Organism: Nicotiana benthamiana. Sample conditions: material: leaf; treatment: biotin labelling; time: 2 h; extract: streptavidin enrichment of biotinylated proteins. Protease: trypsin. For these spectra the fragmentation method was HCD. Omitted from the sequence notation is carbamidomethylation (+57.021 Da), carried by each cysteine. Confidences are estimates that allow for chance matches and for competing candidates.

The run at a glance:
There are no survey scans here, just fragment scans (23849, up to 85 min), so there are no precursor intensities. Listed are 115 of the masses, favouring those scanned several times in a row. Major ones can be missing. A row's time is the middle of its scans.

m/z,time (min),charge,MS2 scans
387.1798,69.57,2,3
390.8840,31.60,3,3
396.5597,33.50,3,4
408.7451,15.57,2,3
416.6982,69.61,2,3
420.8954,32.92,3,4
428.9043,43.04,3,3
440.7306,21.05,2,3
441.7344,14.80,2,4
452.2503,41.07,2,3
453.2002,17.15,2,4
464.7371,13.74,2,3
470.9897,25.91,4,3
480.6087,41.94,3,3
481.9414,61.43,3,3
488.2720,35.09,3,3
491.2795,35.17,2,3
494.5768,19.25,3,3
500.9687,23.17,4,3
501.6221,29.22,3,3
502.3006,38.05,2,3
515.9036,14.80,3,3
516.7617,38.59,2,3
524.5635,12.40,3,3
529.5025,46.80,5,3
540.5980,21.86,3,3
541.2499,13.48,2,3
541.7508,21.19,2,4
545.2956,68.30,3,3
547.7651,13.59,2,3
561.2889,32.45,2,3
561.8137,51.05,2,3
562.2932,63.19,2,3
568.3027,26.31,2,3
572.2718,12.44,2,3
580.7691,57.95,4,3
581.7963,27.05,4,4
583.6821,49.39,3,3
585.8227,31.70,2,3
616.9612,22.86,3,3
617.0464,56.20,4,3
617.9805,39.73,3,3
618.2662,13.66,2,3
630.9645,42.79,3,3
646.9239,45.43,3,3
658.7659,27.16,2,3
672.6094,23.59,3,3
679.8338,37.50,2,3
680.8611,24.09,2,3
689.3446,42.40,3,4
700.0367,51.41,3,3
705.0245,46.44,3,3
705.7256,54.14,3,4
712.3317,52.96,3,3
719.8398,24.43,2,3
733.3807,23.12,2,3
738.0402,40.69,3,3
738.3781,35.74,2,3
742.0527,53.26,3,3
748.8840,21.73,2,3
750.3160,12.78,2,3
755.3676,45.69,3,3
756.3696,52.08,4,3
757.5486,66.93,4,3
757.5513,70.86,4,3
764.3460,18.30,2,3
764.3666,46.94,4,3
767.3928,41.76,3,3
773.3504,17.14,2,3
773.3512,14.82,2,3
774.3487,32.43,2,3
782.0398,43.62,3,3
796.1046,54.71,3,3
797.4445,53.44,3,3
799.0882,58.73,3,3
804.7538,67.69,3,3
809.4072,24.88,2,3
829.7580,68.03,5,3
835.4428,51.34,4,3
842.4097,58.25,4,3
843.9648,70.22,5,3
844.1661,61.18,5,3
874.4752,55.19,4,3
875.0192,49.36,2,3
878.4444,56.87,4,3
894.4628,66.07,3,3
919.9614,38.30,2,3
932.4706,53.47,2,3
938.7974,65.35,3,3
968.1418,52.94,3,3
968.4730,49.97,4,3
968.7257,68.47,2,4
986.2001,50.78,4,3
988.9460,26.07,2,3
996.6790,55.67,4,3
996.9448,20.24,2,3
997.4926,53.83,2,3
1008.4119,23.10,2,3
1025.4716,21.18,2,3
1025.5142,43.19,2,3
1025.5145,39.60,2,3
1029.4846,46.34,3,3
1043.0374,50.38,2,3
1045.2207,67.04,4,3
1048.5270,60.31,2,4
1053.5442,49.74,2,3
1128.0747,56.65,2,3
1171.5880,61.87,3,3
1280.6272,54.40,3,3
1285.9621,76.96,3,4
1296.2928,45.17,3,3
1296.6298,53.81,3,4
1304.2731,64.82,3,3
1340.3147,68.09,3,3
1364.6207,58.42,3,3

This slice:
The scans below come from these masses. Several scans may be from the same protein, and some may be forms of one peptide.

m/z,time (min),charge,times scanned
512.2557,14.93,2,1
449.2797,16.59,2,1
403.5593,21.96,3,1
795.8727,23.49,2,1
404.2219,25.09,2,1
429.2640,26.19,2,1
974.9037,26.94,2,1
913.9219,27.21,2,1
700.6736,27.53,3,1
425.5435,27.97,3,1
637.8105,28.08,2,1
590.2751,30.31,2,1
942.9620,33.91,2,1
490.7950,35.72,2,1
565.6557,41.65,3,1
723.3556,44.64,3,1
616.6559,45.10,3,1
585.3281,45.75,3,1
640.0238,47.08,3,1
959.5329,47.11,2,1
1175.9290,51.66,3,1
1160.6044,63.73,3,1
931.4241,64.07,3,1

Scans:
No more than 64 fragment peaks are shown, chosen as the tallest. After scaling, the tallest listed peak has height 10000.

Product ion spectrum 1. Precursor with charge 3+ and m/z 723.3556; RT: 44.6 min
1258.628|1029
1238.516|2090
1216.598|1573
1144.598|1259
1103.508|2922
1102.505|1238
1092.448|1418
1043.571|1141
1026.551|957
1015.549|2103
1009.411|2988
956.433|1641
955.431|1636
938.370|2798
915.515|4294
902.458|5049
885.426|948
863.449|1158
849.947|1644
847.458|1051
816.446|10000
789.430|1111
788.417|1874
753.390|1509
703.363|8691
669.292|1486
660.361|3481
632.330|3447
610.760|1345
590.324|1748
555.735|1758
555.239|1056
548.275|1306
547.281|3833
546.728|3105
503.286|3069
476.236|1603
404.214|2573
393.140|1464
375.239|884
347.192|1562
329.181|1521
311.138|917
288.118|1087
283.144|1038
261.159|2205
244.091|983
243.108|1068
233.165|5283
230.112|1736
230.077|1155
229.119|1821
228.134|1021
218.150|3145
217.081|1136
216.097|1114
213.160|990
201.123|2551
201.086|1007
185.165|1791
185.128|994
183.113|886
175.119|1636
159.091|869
Sequence: LFSEATNFNELNQLAEEAK
Confidence: 0.99
Competing matches: none in contention
Ions assigned: 218.150 (y2), 347.192 (y3), 476.236 (y4), 547.281 (y5), 660.361 (y6), 788.417 (y7), 902.458 (y8), 1015.549 (y9), 1144.598 (y10), 1258.628 (y11), 703.363 (y12++), 261.159 (b2), 548.275 (b5), 201.123 (y2-NH3), 329.181 (y3-H2O), 230.112 (y4-NH3++), 885.426 (y8-NH3), 233.165 (a2), 288.118 (internal SEA)

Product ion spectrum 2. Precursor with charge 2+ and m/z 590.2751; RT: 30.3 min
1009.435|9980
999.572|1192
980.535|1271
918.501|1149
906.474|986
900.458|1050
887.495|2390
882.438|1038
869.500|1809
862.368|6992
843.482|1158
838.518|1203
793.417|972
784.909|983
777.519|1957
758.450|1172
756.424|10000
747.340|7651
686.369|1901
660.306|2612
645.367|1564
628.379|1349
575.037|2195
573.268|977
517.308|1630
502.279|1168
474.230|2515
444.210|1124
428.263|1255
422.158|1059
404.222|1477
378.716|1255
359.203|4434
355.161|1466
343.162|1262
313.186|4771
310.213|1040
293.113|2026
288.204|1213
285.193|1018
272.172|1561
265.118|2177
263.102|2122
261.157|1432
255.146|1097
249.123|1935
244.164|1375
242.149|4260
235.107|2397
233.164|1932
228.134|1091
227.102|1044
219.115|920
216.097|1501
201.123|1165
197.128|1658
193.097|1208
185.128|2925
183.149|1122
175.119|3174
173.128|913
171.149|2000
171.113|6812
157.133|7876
Sequence: AVFDSWDSPR
Confidence: 0.99
Competing matches: none in contention
Ions assigned: 175.119 (y1), 272.172 (y2), 359.203 (y3), 474.230 (y4), 660.306 (y5), 747.340 (y6), 862.368 (y7), 1009.435 (y8), 171.113 (b2), 255.146 (y2-NH3)

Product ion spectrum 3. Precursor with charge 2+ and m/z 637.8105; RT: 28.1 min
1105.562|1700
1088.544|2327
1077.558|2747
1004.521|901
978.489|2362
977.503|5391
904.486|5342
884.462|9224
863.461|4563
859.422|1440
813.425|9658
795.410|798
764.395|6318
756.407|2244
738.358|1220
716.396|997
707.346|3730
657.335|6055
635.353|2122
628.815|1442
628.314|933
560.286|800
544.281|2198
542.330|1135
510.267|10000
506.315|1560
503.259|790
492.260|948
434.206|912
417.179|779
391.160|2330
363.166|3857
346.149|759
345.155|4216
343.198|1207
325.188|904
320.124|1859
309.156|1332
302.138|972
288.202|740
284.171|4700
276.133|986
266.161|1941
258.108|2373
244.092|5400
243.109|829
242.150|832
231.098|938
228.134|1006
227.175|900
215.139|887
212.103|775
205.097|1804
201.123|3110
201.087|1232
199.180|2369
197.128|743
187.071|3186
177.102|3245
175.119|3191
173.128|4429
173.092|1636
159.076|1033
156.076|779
Sequence: ADGFAGVFPEHK
Confidence: 0.99
Competing matches: none in contention
Ions assigned: 284.171 (y2), 510.267 (y4), 657.335 (y5), 756.407 (y6), 813.425 (y7), 884.462 (y8), 1088.544 (y10), 187.071 (b2), 244.092 (b3), 391.160 (b4), 266.161 (y2-H2O), 492.260 (y4-H2O), 795.410 (y7-H2O), 159.076 (a2), 363.166 (a4), 228.134 (internal AGV), 276.133 (internal GFA), 320.124 (internal DGF)

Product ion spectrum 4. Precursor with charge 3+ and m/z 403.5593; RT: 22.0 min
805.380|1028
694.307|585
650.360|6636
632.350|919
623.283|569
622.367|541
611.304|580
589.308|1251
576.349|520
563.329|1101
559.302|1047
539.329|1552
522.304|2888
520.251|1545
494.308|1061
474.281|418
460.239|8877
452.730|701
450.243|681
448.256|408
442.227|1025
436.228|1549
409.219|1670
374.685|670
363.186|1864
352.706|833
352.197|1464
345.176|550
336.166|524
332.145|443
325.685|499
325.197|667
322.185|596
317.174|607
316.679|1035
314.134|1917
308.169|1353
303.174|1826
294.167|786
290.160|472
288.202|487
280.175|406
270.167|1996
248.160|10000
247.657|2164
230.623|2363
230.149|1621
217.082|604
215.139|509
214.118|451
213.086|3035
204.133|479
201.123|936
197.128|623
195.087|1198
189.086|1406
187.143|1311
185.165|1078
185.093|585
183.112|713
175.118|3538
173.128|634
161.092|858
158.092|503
Sequence: TLHGLQVPDTK
Confidence: 0.99
Competing matches: none in contention
Ions assigned: 248.160 (y2), 363.186 (y3), 460.239 (y4), 230.623 (y4++), 559.302 (y5), 215.139 (b2), 352.197 (b3), 409.219 (b4), 522.304 (b5), 650.360 (b6), 325.685 (b6++), 230.149 (y2-H2O), 345.176 (y3-H2O), 442.227 (y4-H2O), 197.128 (b2-H2O), 632.350 (b6-H2O), 316.679 (b6-H2O++), 317.174 (b6-NH3++), 187.143 (a2), 494.308 (a5), 622.367 (a6), 185.093 (internal PD-CO), 189.086 (internal DT-CO), 195.087 (internal HG), 213.086 (internal PD), 217.082 (internal DT), 308.169 (internal LHG), 314.134 (internal PDT), 436.228 (internal HGLQ)

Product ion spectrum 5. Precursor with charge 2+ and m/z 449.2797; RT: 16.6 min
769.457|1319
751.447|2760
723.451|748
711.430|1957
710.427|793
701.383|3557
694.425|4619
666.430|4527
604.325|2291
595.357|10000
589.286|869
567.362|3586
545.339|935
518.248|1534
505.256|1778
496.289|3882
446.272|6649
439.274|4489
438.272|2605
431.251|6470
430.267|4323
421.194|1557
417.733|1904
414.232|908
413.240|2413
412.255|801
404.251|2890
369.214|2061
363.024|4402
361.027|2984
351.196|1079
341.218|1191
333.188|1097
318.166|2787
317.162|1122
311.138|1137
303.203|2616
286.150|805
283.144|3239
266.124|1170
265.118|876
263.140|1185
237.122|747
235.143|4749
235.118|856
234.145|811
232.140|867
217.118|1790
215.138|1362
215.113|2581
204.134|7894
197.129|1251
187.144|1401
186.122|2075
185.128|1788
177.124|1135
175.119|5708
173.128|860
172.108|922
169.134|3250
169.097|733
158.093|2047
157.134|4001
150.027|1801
Sequence: REPLVVGK
Confidence: 0.95
Competing matches: none in contention
Ions assigned: 204.134 (y2), 303.203 (y3), 286.150 (b2), 496.289 (b4), 595.357 (b5), 694.425 (b6), 751.447 (b7), 186.122 (y2-H2O), 567.362 (a5), 666.430 (a6), 723.451 (a7)

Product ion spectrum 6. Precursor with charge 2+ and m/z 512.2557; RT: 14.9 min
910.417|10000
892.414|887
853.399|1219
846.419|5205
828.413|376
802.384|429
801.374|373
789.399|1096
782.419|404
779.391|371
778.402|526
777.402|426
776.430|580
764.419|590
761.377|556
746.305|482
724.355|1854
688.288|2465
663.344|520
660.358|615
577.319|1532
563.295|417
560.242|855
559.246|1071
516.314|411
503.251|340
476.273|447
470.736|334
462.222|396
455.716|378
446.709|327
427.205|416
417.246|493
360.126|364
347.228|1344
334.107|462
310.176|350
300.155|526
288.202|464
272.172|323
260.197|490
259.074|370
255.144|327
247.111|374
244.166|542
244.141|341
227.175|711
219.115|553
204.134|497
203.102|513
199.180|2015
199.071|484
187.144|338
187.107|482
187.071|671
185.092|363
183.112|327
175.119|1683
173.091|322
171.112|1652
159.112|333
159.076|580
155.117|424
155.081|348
Sequence: IGEM[+15.9949]TESIK
Confidence: 0.99
Competing matches: none in contention
Ions assigned: 260.197 (y2), 347.228 (y3), 476.273 (y4), 577.319 (y5), 724.355 (y6), 853.399 (y7), 427.205 (y7++), 910.417 (y8), 455.716 (y8++), 171.112 (b2), 300.155 (b3), 660.358 (y6-CH4SO), 789.399 (y7-CH4SO), 846.419 (y8-CH4SO), 892.414 (y8-H2O), 446.709 (y8-H2O++), 746.305 (b7-H2O), 503.251 (parent-H2O++), 334.107 (internal GEM[+15.9949])

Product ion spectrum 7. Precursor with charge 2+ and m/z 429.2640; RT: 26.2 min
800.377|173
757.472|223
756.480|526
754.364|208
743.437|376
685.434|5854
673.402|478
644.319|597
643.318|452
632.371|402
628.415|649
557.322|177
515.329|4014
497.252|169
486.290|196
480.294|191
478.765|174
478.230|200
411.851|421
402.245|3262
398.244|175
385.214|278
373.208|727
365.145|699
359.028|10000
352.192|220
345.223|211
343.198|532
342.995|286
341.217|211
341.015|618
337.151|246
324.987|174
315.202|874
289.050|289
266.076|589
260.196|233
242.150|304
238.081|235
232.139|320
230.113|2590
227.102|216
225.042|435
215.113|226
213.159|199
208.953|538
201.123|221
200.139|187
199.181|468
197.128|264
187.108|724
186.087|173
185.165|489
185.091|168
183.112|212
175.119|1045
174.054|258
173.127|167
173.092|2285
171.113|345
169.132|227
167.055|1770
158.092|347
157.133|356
Sequence: TAGLIGLGR
Confidence: 0.99
Competing matches: none in contention
Ions assigned: 175.119 (y1), 232.139 (y2), 345.223 (y3), 402.245 (y4), 515.329 (y5), 628.415 (y6), 685.434 (y7), 173.092 (b2), 230.113 (b3), 343.198 (b4), 158.092 (y1-NH3), 215.113 (y2-NH3), 315.202 (a4), 171.113 (internal GL), 242.150 (internal AGL), 341.217 (internal GLIG)

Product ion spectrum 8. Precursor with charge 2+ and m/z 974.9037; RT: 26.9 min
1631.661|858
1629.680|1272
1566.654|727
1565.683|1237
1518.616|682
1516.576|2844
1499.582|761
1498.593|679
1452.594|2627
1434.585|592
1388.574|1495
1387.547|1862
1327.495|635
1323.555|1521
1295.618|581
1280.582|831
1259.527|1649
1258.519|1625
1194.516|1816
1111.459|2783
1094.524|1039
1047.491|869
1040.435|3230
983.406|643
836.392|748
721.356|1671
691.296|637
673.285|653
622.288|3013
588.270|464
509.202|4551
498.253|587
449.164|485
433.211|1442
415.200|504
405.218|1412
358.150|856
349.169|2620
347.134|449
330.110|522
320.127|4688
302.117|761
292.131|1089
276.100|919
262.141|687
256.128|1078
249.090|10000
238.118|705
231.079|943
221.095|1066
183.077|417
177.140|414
Sequence: M[+15.9949]TAIEEMAGM[+31.9898]DVLCSDK
Confidence: 0.45
Competing matches: M[+15.9949]TAIEEM[+31.9898]AGMDVLCSDK 0.40
Ions assigned (top candidate): 262.141 (y2), 349.169 (y3), 509.202 (y4), 622.288 (y5), 721.356 (y6), 836.392 (y7), 1258.519 (y11), 1387.547 (y12), 1516.576 (y13), 1629.680 (y14), 249.090 (b2), 320.127 (b3), 433.211 (b4), 691.296 (b6), 1327.495 (b12), 1498.593 (y13-H2O), 1499.582 (y13-NH3), 231.079 (b2-H2O), 256.128 (b3-CH4SO), 302.117 (b3-H2O), 415.200 (b4-H2O), 498.253 (b5-CH4SO), 673.285 (b6-H2O), 221.095 (a2), 292.131 (a3), 405.218 (a4), 1259.527 (y11 isotope)

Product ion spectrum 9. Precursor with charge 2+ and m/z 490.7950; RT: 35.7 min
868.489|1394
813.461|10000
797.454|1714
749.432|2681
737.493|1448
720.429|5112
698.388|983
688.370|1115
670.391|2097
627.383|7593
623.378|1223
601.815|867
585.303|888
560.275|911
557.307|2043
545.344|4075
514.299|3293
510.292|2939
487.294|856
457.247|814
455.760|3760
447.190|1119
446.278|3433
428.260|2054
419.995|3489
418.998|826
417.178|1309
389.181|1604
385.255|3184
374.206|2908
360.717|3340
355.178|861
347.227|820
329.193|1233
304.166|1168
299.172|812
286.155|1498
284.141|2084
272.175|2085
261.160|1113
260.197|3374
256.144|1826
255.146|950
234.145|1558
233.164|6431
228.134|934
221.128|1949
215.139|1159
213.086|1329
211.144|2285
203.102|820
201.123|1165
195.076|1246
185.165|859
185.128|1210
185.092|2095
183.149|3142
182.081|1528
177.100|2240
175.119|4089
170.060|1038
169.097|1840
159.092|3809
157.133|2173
Sequence: FLPIYLSK
Confidence: 0.85
Competing matches: something unlisted 0.15
Ions assigned: 234.145 (y2), 347.227 (y3), 510.292 (y4), 623.378 (y5), 720.429 (y6), 360.717 (y6++), 261.160 (b2), 233.164 (a2)
Looks chimeric with: APWLEPLR, 2+, precursor 491.28. Ions: 169.097 (b2), 175.119 (y1), 355.178 (b3), 385.255 (y3), 514.299 (y4), 627.383 (y5), 813.461 (y6)

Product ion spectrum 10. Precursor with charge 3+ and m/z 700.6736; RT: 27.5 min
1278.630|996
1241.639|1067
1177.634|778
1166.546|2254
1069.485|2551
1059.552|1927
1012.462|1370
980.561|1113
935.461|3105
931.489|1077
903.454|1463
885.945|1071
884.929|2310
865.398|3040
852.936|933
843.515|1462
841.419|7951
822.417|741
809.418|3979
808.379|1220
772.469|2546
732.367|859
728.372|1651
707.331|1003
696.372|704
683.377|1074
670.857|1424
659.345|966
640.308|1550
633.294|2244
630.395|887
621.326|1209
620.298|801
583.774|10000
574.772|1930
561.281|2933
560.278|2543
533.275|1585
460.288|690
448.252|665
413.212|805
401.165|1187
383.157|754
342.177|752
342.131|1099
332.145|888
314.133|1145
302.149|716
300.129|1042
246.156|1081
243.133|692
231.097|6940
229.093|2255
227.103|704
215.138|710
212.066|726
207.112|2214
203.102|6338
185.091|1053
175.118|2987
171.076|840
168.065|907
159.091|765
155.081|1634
Sequence: TETSPEDVGGM[+15.9949]HAAAGILTAR
Confidence: 0.99
Competing matches: none in contention
Ions assigned: 175.118 (y1), 246.156 (y2), 460.288 (y4), 630.395 (y6), 772.469 (y8), 980.561 (y10), 1241.639 (y13), 621.326 (y13++), 670.857 (y14++), 728.372 (y15++), 841.419 (y17++), 884.929 (y18++), 935.461 (y19++), 231.097 (b2), 332.145 (b3), 696.372 (y15-CH4SO++), 809.418 (y17-CH4SO++), 852.936 (y18-CH4SO++), 903.454 (y19-CH4SO++), 314.133 (b3-H2O), 401.165 (b4-H2O), 203.102 (a2), 342.131 (internal PED)

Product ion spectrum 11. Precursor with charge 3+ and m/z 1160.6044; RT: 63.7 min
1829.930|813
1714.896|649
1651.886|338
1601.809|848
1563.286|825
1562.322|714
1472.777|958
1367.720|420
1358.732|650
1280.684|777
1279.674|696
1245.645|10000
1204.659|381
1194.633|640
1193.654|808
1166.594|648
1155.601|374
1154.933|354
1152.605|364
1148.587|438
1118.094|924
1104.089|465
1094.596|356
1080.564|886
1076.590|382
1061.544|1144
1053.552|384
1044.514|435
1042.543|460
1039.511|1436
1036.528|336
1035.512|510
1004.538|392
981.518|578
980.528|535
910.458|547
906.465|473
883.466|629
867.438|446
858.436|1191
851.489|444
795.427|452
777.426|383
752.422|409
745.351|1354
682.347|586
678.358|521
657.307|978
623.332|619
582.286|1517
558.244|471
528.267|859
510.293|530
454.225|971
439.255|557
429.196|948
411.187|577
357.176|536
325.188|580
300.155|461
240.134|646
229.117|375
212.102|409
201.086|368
Sequence: [+42.0106]-GEKPEVLDAVLKETVDLENIPIEEVFENLR
Confidence: 0.90
Competing matches: none in contention
Ions assigned: 678.358 (y5), 777.426 (y6), 906.465 (y7), 1035.512 (y8), 1148.587 (y9), 1245.645 (y10), 623.332 (y10++), 1358.732 (y11), 1472.777 (y12), 1601.809 (y13), 1714.896 (y14), 1829.930 (y15), 1562.322 (y27++), 357.176 (b3), 454.225 (b4), 682.347 (b6), 795.427 (b7), 910.458 (b8), 1080.564 (b10), 1193.654 (b11), 883.466 (b16++), 1004.538 (b18++), 1061.544 (b19++), 1118.094 (b20++), 201.086 (a2), 1154.933 (parent-NH3+++), 229.117 (internal EV), 300.155 (internal LDA), 325.188 (internal NIP), 439.255 (internal PEVL)

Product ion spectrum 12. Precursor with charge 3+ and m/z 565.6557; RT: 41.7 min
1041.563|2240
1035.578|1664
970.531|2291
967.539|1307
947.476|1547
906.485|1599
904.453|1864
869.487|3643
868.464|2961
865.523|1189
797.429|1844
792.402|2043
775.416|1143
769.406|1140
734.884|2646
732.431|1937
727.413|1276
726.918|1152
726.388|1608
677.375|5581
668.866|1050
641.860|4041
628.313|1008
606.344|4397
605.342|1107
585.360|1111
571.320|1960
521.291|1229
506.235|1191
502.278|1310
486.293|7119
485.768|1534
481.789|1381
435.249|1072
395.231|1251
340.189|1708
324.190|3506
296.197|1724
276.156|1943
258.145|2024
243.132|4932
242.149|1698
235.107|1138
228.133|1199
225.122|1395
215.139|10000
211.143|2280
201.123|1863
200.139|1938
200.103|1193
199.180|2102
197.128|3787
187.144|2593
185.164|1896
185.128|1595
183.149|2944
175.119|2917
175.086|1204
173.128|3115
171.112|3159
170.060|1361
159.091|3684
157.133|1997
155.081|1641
Sequence: ELVAAGLATHFVPLEK
Confidence: 0.99
Competing matches: none in contention
Ions assigned: 276.156 (y2), 486.293 (y4), 585.360 (y5), 732.431 (y6), 869.487 (y7), 435.249 (y7++), 970.531 (y8), 485.768 (y8++), 1041.563 (y9), 521.291 (y9++), 606.344 (y11++), 641.860 (y12++), 677.375 (y13++), 726.918 (y14++), 243.132 (b2), 605.342 (b12++), 258.145 (y2-H2O), 668.866 (y13-NH3++), 225.122 (b2-H2O), 324.190 (b3-H2O), 395.231 (b4-H2O), 215.139 (a2), 157.133 (internal LA-CO), 171.112 (internal VA), 183.149 (internal PL-CO), 185.128 (internal LA), 197.128 (internal VP), 200.103 (internal AAG), 211.143 (internal PL), 242.149 (internal VAA), 340.189 (internal PLE)

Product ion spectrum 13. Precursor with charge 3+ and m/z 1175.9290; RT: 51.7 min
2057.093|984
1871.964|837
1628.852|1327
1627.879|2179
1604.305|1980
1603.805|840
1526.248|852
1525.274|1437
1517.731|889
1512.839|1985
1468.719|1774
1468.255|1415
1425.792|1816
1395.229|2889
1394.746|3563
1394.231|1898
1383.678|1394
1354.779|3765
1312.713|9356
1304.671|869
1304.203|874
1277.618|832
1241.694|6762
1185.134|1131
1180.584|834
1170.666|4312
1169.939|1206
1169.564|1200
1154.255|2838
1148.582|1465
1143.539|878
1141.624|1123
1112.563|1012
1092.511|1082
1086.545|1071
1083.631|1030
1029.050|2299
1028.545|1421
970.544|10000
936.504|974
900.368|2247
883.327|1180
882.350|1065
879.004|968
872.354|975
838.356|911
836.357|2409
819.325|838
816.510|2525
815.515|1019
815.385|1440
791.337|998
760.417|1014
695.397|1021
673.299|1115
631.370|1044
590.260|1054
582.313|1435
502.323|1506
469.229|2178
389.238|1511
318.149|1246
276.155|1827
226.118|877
Sequence: LGM[+15.9949]GTNMYPSSALLGQTKDESISALPVDELIEK selected as M+2
Confidence: 0.55
Competing matches: something unlisted 0.45
Ions assigned: 276.155 (y2), 389.238 (y3), 502.323 (y4), 631.370 (y5), 1185.134 (y22++), 1603.805 (y30++), 318.149 (b3), 590.260 (b6), 1169.564 (parent-NH3+++), 1604.305 (y30++ isotope)

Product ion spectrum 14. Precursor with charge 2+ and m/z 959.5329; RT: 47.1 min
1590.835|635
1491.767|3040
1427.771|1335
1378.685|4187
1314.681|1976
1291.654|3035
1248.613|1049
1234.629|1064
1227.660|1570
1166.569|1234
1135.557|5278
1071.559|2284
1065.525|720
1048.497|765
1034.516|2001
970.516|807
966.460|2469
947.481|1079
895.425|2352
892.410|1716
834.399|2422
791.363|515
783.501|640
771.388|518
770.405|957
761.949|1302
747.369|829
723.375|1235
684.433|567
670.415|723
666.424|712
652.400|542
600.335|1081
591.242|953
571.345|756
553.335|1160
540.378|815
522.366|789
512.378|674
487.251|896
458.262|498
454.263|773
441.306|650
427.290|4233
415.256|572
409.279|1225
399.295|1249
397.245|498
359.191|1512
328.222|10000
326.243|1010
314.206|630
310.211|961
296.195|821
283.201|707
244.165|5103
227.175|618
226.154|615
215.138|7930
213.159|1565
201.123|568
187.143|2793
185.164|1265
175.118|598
Sequence: TLLVLSGVTSLSM[+15.9949]LQDPK
Confidence: 0.99
Competing matches: none in contention
Ions assigned: 244.165 (y2), 359.191 (y3), 487.251 (y4), 600.335 (y5), 747.369 (y6), 834.399 (y7), 947.481 (y8), 1034.516 (y9), 1135.557 (y10), 1234.629 (y11), 1291.654 (y12), 1378.685 (y13), 1491.767 (y14), 1590.835 (y15), 215.138 (b2), 328.222 (b3), 427.290 (b4), 540.378 (b5), 684.433 (b7), 783.501 (b8), 226.154 (y2-H2O), 770.405 (y7-CH4SO), 970.516 (y9-CH4SO), 1071.559 (y10-CH4SO), 1227.660 (y12-CH4SO), 1314.681 (y13-CH4SO), 1427.771 (y14-CH4SO), 310.211 (b3-H2O), 409.279 (b4-H2O), 522.366 (b5-H2O), 187.143 (a2), 399.295 (a4), 512.378 (a5), 185.164 (internal LV-CO), 201.123 (internal LS), 213.159 (internal LV), 227.175 (internal LL), 326.243 (internal LLV)

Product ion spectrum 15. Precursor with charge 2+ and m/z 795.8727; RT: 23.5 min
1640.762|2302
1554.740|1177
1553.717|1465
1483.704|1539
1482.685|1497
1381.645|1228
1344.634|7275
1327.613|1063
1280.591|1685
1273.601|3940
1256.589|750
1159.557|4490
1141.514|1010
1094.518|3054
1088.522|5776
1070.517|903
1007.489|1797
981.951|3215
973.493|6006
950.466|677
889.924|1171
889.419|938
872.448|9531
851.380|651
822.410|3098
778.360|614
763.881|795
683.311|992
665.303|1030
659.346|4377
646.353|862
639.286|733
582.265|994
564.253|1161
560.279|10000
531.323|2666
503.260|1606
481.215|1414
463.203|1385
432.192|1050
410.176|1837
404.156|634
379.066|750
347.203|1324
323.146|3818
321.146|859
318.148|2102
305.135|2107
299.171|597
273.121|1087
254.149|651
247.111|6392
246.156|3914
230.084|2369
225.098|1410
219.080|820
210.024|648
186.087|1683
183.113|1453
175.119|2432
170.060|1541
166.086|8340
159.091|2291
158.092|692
Sequence: VM[+15.9949]ANADTPEDALTAR
Confidence: 0.99
Competing matches: none in contention
Ions assigned: 175.119 (y1), 246.156 (y2), 347.203 (y3), 531.323 (y5), 646.353 (y6), 872.448 (y8), 973.493 (y9), 1088.522 (y10), 1159.557 (y11), 1273.601 (y12), 1344.634 (y13), 247.111 (b2), 318.148 (b3), 432.192 (b4), 158.092 (y1-NH3), 1070.517 (y10-H2O), 1327.613 (y13-NH3), 183.113 (b2-CH4SO), 254.149 (b3-CH4SO), 186.087 (internal AN), 219.080 (internal M[+15.9949]A), 404.156 (internal M[+15.9949]ANA)

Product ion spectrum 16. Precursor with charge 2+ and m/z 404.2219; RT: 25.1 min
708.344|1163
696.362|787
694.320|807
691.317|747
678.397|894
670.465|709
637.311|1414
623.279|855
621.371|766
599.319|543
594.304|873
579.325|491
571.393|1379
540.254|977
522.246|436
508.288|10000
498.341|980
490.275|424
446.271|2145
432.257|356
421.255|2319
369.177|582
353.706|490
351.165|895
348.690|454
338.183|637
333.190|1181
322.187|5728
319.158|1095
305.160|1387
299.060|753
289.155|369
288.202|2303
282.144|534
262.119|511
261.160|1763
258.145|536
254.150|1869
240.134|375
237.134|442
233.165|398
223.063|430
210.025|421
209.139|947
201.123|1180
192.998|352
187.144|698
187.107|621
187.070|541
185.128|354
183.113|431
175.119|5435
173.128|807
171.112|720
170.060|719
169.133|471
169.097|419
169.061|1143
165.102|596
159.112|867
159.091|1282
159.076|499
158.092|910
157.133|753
Sequence: EGISVFR
Confidence: 0.99
Competing matches: none in contention
Ions assigned: 175.119 (y1), 322.187 (y2), 421.255 (y3), 508.288 (y4), 621.371 (y5), 678.397 (y6), 187.070 (b2), 158.092 (y1-NH3), 305.160 (y2-NH3), 490.275 (y4-H2O), 169.061 (b2-H2O), 282.144 (b3-H2O), 369.177 (b4-H2O), 159.076 (a2), 159.112 (internal SV-CO), 169.097 (internal SV-H2O), 171.112 (internal GI), 173.128 (internal IS-CO), 183.113 (internal IS-H2O), 187.107 (internal SV), 201.123 (internal IS), 240.134 (internal GIS-H2O), 258.145 (internal GIS)

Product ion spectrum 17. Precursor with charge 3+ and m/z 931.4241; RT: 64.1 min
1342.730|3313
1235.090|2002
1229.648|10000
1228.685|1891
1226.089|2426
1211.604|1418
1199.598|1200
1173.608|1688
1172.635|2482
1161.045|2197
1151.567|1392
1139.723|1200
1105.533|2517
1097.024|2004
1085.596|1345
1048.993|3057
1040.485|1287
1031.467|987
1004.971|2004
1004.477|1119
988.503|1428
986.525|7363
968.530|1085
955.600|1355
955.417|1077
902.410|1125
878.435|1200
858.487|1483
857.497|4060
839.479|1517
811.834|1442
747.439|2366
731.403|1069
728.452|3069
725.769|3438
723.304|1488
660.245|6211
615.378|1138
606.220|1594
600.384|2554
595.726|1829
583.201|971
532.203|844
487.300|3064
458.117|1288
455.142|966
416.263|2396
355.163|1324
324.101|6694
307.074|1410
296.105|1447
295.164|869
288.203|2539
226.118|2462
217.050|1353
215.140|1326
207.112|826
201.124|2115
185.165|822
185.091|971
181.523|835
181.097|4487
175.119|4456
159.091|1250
Sequence: YCMQLAQIQEM[+15.9949]IGSVEEQLAQLR, carrying a calcium ion in place of two protons (+37.947 Da) at an undetermined site
Confidence: 0.90
Competing matches: none in contention
Ions assigned: 175.119 (y1), 288.203 (y2), 416.263 (y3), 487.300 (y4), 600.384 (y5), 986.525 (y8), 1085.596 (y9), 1172.635 (y10), 1229.648 (y11), 1342.730 (y12), 1048.993 (y18++), 1105.533 (y19++), 1235.090 (y21++), 324.101 (b2), 455.142 (b3), 583.201 (b4), 839.479 (y7-H2O), 1004.477 (y17-H2O++), 1004.971 (y17-NH3++), 1040.485 (y18-NH3++), 1097.024 (y19-NH3++), 1161.045 (y20-NH3++), 1226.089 (y21-H2O++), 296.105 (a2)

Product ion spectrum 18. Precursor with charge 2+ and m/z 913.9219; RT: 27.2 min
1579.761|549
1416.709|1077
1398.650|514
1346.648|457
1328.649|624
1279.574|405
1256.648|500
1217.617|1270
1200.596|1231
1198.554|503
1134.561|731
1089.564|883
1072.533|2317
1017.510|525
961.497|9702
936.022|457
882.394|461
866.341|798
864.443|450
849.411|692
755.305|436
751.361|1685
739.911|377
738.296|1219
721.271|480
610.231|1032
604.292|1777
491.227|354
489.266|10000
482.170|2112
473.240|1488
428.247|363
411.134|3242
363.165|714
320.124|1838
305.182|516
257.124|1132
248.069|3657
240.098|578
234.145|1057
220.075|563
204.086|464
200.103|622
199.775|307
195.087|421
Sequence: SCYAQQQPIFDPSASK
Confidence: 0.99
Competing matches: none in contention
Ions assigned: 234.145 (y2), 305.182 (y3), 489.266 (y5), 604.292 (y6), 751.361 (y7), 864.443 (y8), 961.497 (y9), 1089.564 (y10), 1217.617 (y11), 1416.709 (y13), 1579.761 (y14), 248.069 (b2), 411.134 (b3), 482.170 (b4), 610.231 (b5), 866.341 (b7), 1072.533 (y10-NH3), 1200.596 (y11-NH3), 1328.649 (y12-NH3), 220.075 (a2), 200.103 (internal AQ), 257.124 (internal QQ), 363.165 (internal YAQ), 473.240 (internal PIFD), 491.227 (internal YAQQ)

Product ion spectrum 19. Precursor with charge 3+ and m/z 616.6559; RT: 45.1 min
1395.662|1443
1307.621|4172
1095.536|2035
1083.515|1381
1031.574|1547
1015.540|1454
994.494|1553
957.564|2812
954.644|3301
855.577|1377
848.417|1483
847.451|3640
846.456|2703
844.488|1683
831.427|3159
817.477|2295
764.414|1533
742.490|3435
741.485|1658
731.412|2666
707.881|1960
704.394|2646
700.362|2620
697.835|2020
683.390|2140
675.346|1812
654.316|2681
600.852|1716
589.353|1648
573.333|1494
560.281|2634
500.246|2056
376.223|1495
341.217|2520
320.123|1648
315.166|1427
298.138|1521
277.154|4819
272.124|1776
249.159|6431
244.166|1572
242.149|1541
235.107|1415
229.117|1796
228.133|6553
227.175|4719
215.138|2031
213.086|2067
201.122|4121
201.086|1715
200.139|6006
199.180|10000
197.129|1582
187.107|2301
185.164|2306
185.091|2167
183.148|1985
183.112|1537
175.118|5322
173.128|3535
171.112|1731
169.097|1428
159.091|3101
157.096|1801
Sequence: LLNISPDTFFSIHTDK
Confidence: 0.99
Competing matches: none in contention
Ions assigned: 500.246 (y4), 700.362 (y6), 994.494 (y8), 1095.536 (y9), 1307.621 (y11), 654.316 (y11++), 697.835 (y12++), 227.175 (b2), 341.217 (b3), 199.180 (a2), 315.166 (internal NIS)

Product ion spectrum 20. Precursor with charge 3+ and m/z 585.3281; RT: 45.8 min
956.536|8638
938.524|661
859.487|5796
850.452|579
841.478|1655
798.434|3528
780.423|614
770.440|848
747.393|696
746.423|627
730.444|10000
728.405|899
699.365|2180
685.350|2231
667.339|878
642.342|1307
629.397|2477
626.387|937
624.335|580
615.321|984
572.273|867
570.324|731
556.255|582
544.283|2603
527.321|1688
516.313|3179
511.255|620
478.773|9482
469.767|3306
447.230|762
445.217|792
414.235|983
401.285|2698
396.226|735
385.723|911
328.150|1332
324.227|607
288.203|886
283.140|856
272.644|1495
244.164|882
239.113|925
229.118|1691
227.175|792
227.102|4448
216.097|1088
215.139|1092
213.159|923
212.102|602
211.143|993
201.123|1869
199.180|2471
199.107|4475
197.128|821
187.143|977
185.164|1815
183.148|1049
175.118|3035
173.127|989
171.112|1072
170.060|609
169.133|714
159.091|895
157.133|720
Sequence: GDKLIDGVPETLDLLR
Confidence: 0.99
Competing matches: none in contention
Ions assigned: 175.118 (y1), 288.203 (y2), 401.285 (y3), 516.313 (y4), 629.397 (y5), 730.444 (y6), 859.487 (y7), 956.536 (y8), 478.773 (y8++), 414.235 (b4), 527.321 (b5), 642.342 (b6), 699.365 (b7), 798.434 (b8), 841.478 (y7-H2O), 938.524 (y8-H2O), 469.767 (y8-H2O++), 283.140 (b3-H2O), 396.226 (b4-H2O), 199.107 (b4-NH3++), 624.335 (b6-H2O), 780.423 (b8-H2O), 770.440 (a8), 169.133 (internal VP-CO), 187.143 (internal TL-CO), 197.128 (internal VP), 199.180 (internal LI-CO), 201.123 (internal ID-CO), 215.139 (internal TL), 227.102 (internal PE), 227.175 (internal LI), 229.118 (internal ID), 328.150 (internal PET)

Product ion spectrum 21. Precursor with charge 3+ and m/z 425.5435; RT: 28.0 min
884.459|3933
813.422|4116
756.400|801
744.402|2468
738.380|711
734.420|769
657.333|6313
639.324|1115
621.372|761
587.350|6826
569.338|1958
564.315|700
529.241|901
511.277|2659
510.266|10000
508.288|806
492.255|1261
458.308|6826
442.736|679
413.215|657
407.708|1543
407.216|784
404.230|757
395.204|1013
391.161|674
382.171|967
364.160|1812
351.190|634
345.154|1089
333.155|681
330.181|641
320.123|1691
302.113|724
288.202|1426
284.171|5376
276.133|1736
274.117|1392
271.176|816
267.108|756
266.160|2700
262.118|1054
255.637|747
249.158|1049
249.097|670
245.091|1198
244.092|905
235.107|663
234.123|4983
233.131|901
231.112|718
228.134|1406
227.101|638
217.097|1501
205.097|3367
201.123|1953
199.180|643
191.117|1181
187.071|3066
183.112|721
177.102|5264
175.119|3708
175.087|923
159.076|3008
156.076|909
Same neutral mass as scan 3, in a different charge state and at about the same time. Recurring here: that scan's b3, b4, y2, y4, y5, y6, y7 and y8.
Sequence: ADGFAGVFPEHK
Confidence: 0.99
Competing matches: none in contention
Ions assigned: 284.171 (y2), 413.215 (y3), 510.266 (y4), 255.637 (y4++), 657.333 (y5), 756.400 (y6), 813.422 (y7), 407.216 (y7++), 884.459 (y8), 442.736 (y8++), 187.071 (b2), 244.092 (b3), 391.161 (b4), 266.160 (y2-H2O), 395.204 (y3-H2O), 492.255 (y4-H2O), 639.324 (y5-H2O), 159.076 (a2), 228.134 (internal AGV), 276.133 (internal GFA), 320.123 (internal DGF), 333.155 (internal GFAG), 364.160 (internal PEH)

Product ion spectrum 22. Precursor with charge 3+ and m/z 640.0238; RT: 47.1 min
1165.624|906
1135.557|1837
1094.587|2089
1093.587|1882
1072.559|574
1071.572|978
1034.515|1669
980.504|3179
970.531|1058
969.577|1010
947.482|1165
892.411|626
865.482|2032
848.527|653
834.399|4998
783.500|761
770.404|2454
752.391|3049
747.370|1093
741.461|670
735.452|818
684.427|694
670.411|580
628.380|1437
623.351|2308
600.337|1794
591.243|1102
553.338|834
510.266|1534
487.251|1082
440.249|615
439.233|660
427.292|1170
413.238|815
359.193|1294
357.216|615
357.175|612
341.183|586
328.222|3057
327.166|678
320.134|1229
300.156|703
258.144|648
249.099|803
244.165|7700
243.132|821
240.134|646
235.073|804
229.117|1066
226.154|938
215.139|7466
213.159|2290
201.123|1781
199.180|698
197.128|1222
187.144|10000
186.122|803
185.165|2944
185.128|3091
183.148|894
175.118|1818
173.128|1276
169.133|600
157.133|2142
The same neutral mass as scan 14, at another charge and at about the same time. Shared peaks include scan 14's y3, y4, y5, y6, y7, y8, y9 and y10.
Sequence: TLLVLSGVTSLSM[+15.9949]LQDPK
Confidence: 0.99
Competing matches: none in contention
Ions assigned: 244.165 (y2), 359.193 (y3), 487.251 (y4), 600.337 (y5), 747.370 (y6), 834.399 (y7), 947.482 (y8), 1034.515 (y9), 1135.557 (y10), 215.139 (b2), 328.222 (b3), 427.292 (b4), 684.427 (b7), 783.500 (b8), 226.154 (y2-H2O), 341.183 (y3-H2O), 770.404 (y7-CH4SO), 1071.572 (y10-CH4SO), 197.128 (b2-H2O), 187.144 (a2), 173.128 (internal LS-CO), 185.165 (internal LV-CO), 201.123 (internal LS), 213.159 (internal LV), 235.073 (internal SM[+15.9949]), 240.134 (internal LSG-H2O), 258.144 (internal LSG), 357.175 (internal LQD)

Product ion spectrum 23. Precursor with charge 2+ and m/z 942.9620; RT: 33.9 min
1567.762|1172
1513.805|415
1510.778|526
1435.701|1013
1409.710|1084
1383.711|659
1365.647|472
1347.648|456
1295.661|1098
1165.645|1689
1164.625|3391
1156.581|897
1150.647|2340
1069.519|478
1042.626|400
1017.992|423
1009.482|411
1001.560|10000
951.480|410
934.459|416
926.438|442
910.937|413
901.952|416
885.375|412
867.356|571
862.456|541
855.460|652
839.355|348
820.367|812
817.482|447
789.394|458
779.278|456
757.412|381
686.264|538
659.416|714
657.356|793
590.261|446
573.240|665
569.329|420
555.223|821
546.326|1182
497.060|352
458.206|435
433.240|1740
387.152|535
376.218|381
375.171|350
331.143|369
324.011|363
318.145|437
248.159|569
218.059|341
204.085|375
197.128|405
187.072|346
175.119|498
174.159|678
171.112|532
Sequence: LGM[+15.9949]GTNMYPSSALLGQTK
Confidence: 0.99
Competing matches: none in contention
Ions assigned: 248.159 (y2), 376.218 (y3), 433.240 (y4), 546.326 (y5), 659.416 (y6), 817.482 (y8), 1001.560 (y10), 1164.625 (y11), 1295.661 (y12), 1409.710 (y13), 1510.778 (y14), 1567.762 (y15), 171.112 (b2), 318.145 (b3), 375.171 (b4), 590.261 (b6), 458.206 (b5-H2O), 573.240 (b6-NH3), 820.367 (b8-CH4SO), 934.459 (parent-NH3++), 569.329 (internal PSSALL)

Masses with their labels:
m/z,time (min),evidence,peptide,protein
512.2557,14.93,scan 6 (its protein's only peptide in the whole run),IGEM[+15.9949]TESIK,ndhH (rests on one peptide)
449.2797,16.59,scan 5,REPLVVGK,"Phosphoglycolate phosphatase 1A, chloroplastic (A0AC58SHY4)"
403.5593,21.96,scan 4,TLHGLQVPDTK,Plasma membrane ATPase (A0A1U7Y217)
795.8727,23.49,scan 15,VM[+15.9949]ANADTPEDALTAR,"Pyruvate, phosphate dikinase (A0A1U7X0K9)"
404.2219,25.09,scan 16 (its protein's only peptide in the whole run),EGISVFR,Uncharacterized protein isoform X1 (A0A1S4ASC0) (rests on one peptide)
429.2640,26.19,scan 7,TAGLIGLGR,Protein ASPARTIC PROTEASE IN GUARD CELL 2-like (A0A1U7X9I0)
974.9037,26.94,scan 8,M[+15.9949]TAIEEMAGM[+31.9898]DVLCSDK (site uncertain),Plasma membrane ATPase (A0A1U7Y217)
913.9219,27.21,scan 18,SCYAQQQPIFDPSASK,Protein ASPARTIC PROTEASE IN GUARD CELL 2-like (A0A1U7X9I0)
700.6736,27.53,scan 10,TETSPEDVGGM[+15.9949]HAAAGILTAR,"Pyruvate, phosphate dikinase (A0A1U7X0K9)"
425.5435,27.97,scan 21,ADGFAGVFPEHK,Plasma membrane ATPase (A0A1U7Y217)
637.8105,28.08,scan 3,ADGFAGVFPEHK,Plasma membrane ATPase (A0A1U7Y217)
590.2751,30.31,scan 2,AVFDSWDSPR,"Pyruvate, phosphate dikinase (A0A1U7X0K9)"
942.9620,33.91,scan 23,LGM[+15.9949]GTNMYPSSALLGQTK,Plasma membrane ATPase (A0A1U7Y217)
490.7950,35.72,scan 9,FLPIYLSK,"Pyruvate, phosphate dikinase (A0A1U7X0K9)"
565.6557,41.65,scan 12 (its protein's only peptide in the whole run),ELVAAGLATHFVPLEK,3-hydroxyisobutyryl-CoA hydrolase (A0A1U7W9Q9) (rests on one peptide)
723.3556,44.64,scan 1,LFSEATNFNELNQLAEEAK,Plasma membrane ATPase (A0A1U7Y217)
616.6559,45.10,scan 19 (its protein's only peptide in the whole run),LLNISPDTFFSIHTDK,NADPH--cytochrome P450 reductase (A0A1U7Y8L3) (rests on one peptide)
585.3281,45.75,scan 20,GDKLIDGVPETLDLLR,"Phosphoglycolate phosphatase 1A, chloroplastic (A0AC58SHY4)"
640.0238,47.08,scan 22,TLLVLSGVTSLSM[+15.9949]LQDPK,"Phosphoglycolate phosphatase 1A, chloroplastic (A0AC58SHY4)"
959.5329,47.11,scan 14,TLLVLSGVTSLSM[+15.9949]LQDPK,"Phosphoglycolate phosphatase 1A, chloroplastic (A0AC58SHY4)"
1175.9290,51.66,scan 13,LGM[+15.9949]GTNMYPSSALLGQTKDESISALPVDELIEK selected as M+2 (uncertain),"a variant or close relative of Plasma membrane ATPase (A0A1U7Y217), if the peptide is right"
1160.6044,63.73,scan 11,[+42.0106]-GEKPEVLDAVLKETVDLENIPIEEVFENLR,Plasma membrane ATPase (A0A1U7Y217)
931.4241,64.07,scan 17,YCMQLAQIQEM[+15.9949]IGSVEEQLAQLR with a calcium ion in place of two protons (+37.947 Da) (unlocalised),"KRT14 of Homo sapiens (or a close relative), a contaminant"

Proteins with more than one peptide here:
- Scans 1, 3, 4, 8, 11, 21 and 23: 6 peptides of Plasma membrane ATPase (LOC104240200, A0A1U7Y217, Nicotiana sylvestris). These scans cover residues 2-31, 318-334, 529-546, 562-573 and 889-918 of its 956 residues. Scan 13 may belong here too.
- Scans 2, 9, 10 and 15: 4 peptides of Pyruvate, phosphate dikinase (LOC104229459, A0A1U7X0K9, Nicotiana sylvestris). These scans cover residues 298-307, 517-537, 624-638 and 875-882 of its 961 residues.
- Scans 5, 14, 20 and 22: 3 peptides of Phosphoglycolate phosphatase 1A, chloroplastic (LOC107759700, A0AC58SHY4, Nicotiana tabacum). These scans cover residues 93-108, 274-281 and 322-339 of its 362 residues.
- Scans 7 and 18: 2 peptides of Protein ASPARTIC PROTEASE IN GUARD CELL 2-like (LOC104232155, A0A1U7X9I0, Nicotiana sylvestris). These scans cover residues 201-216 and 293-301 of its 515 residues.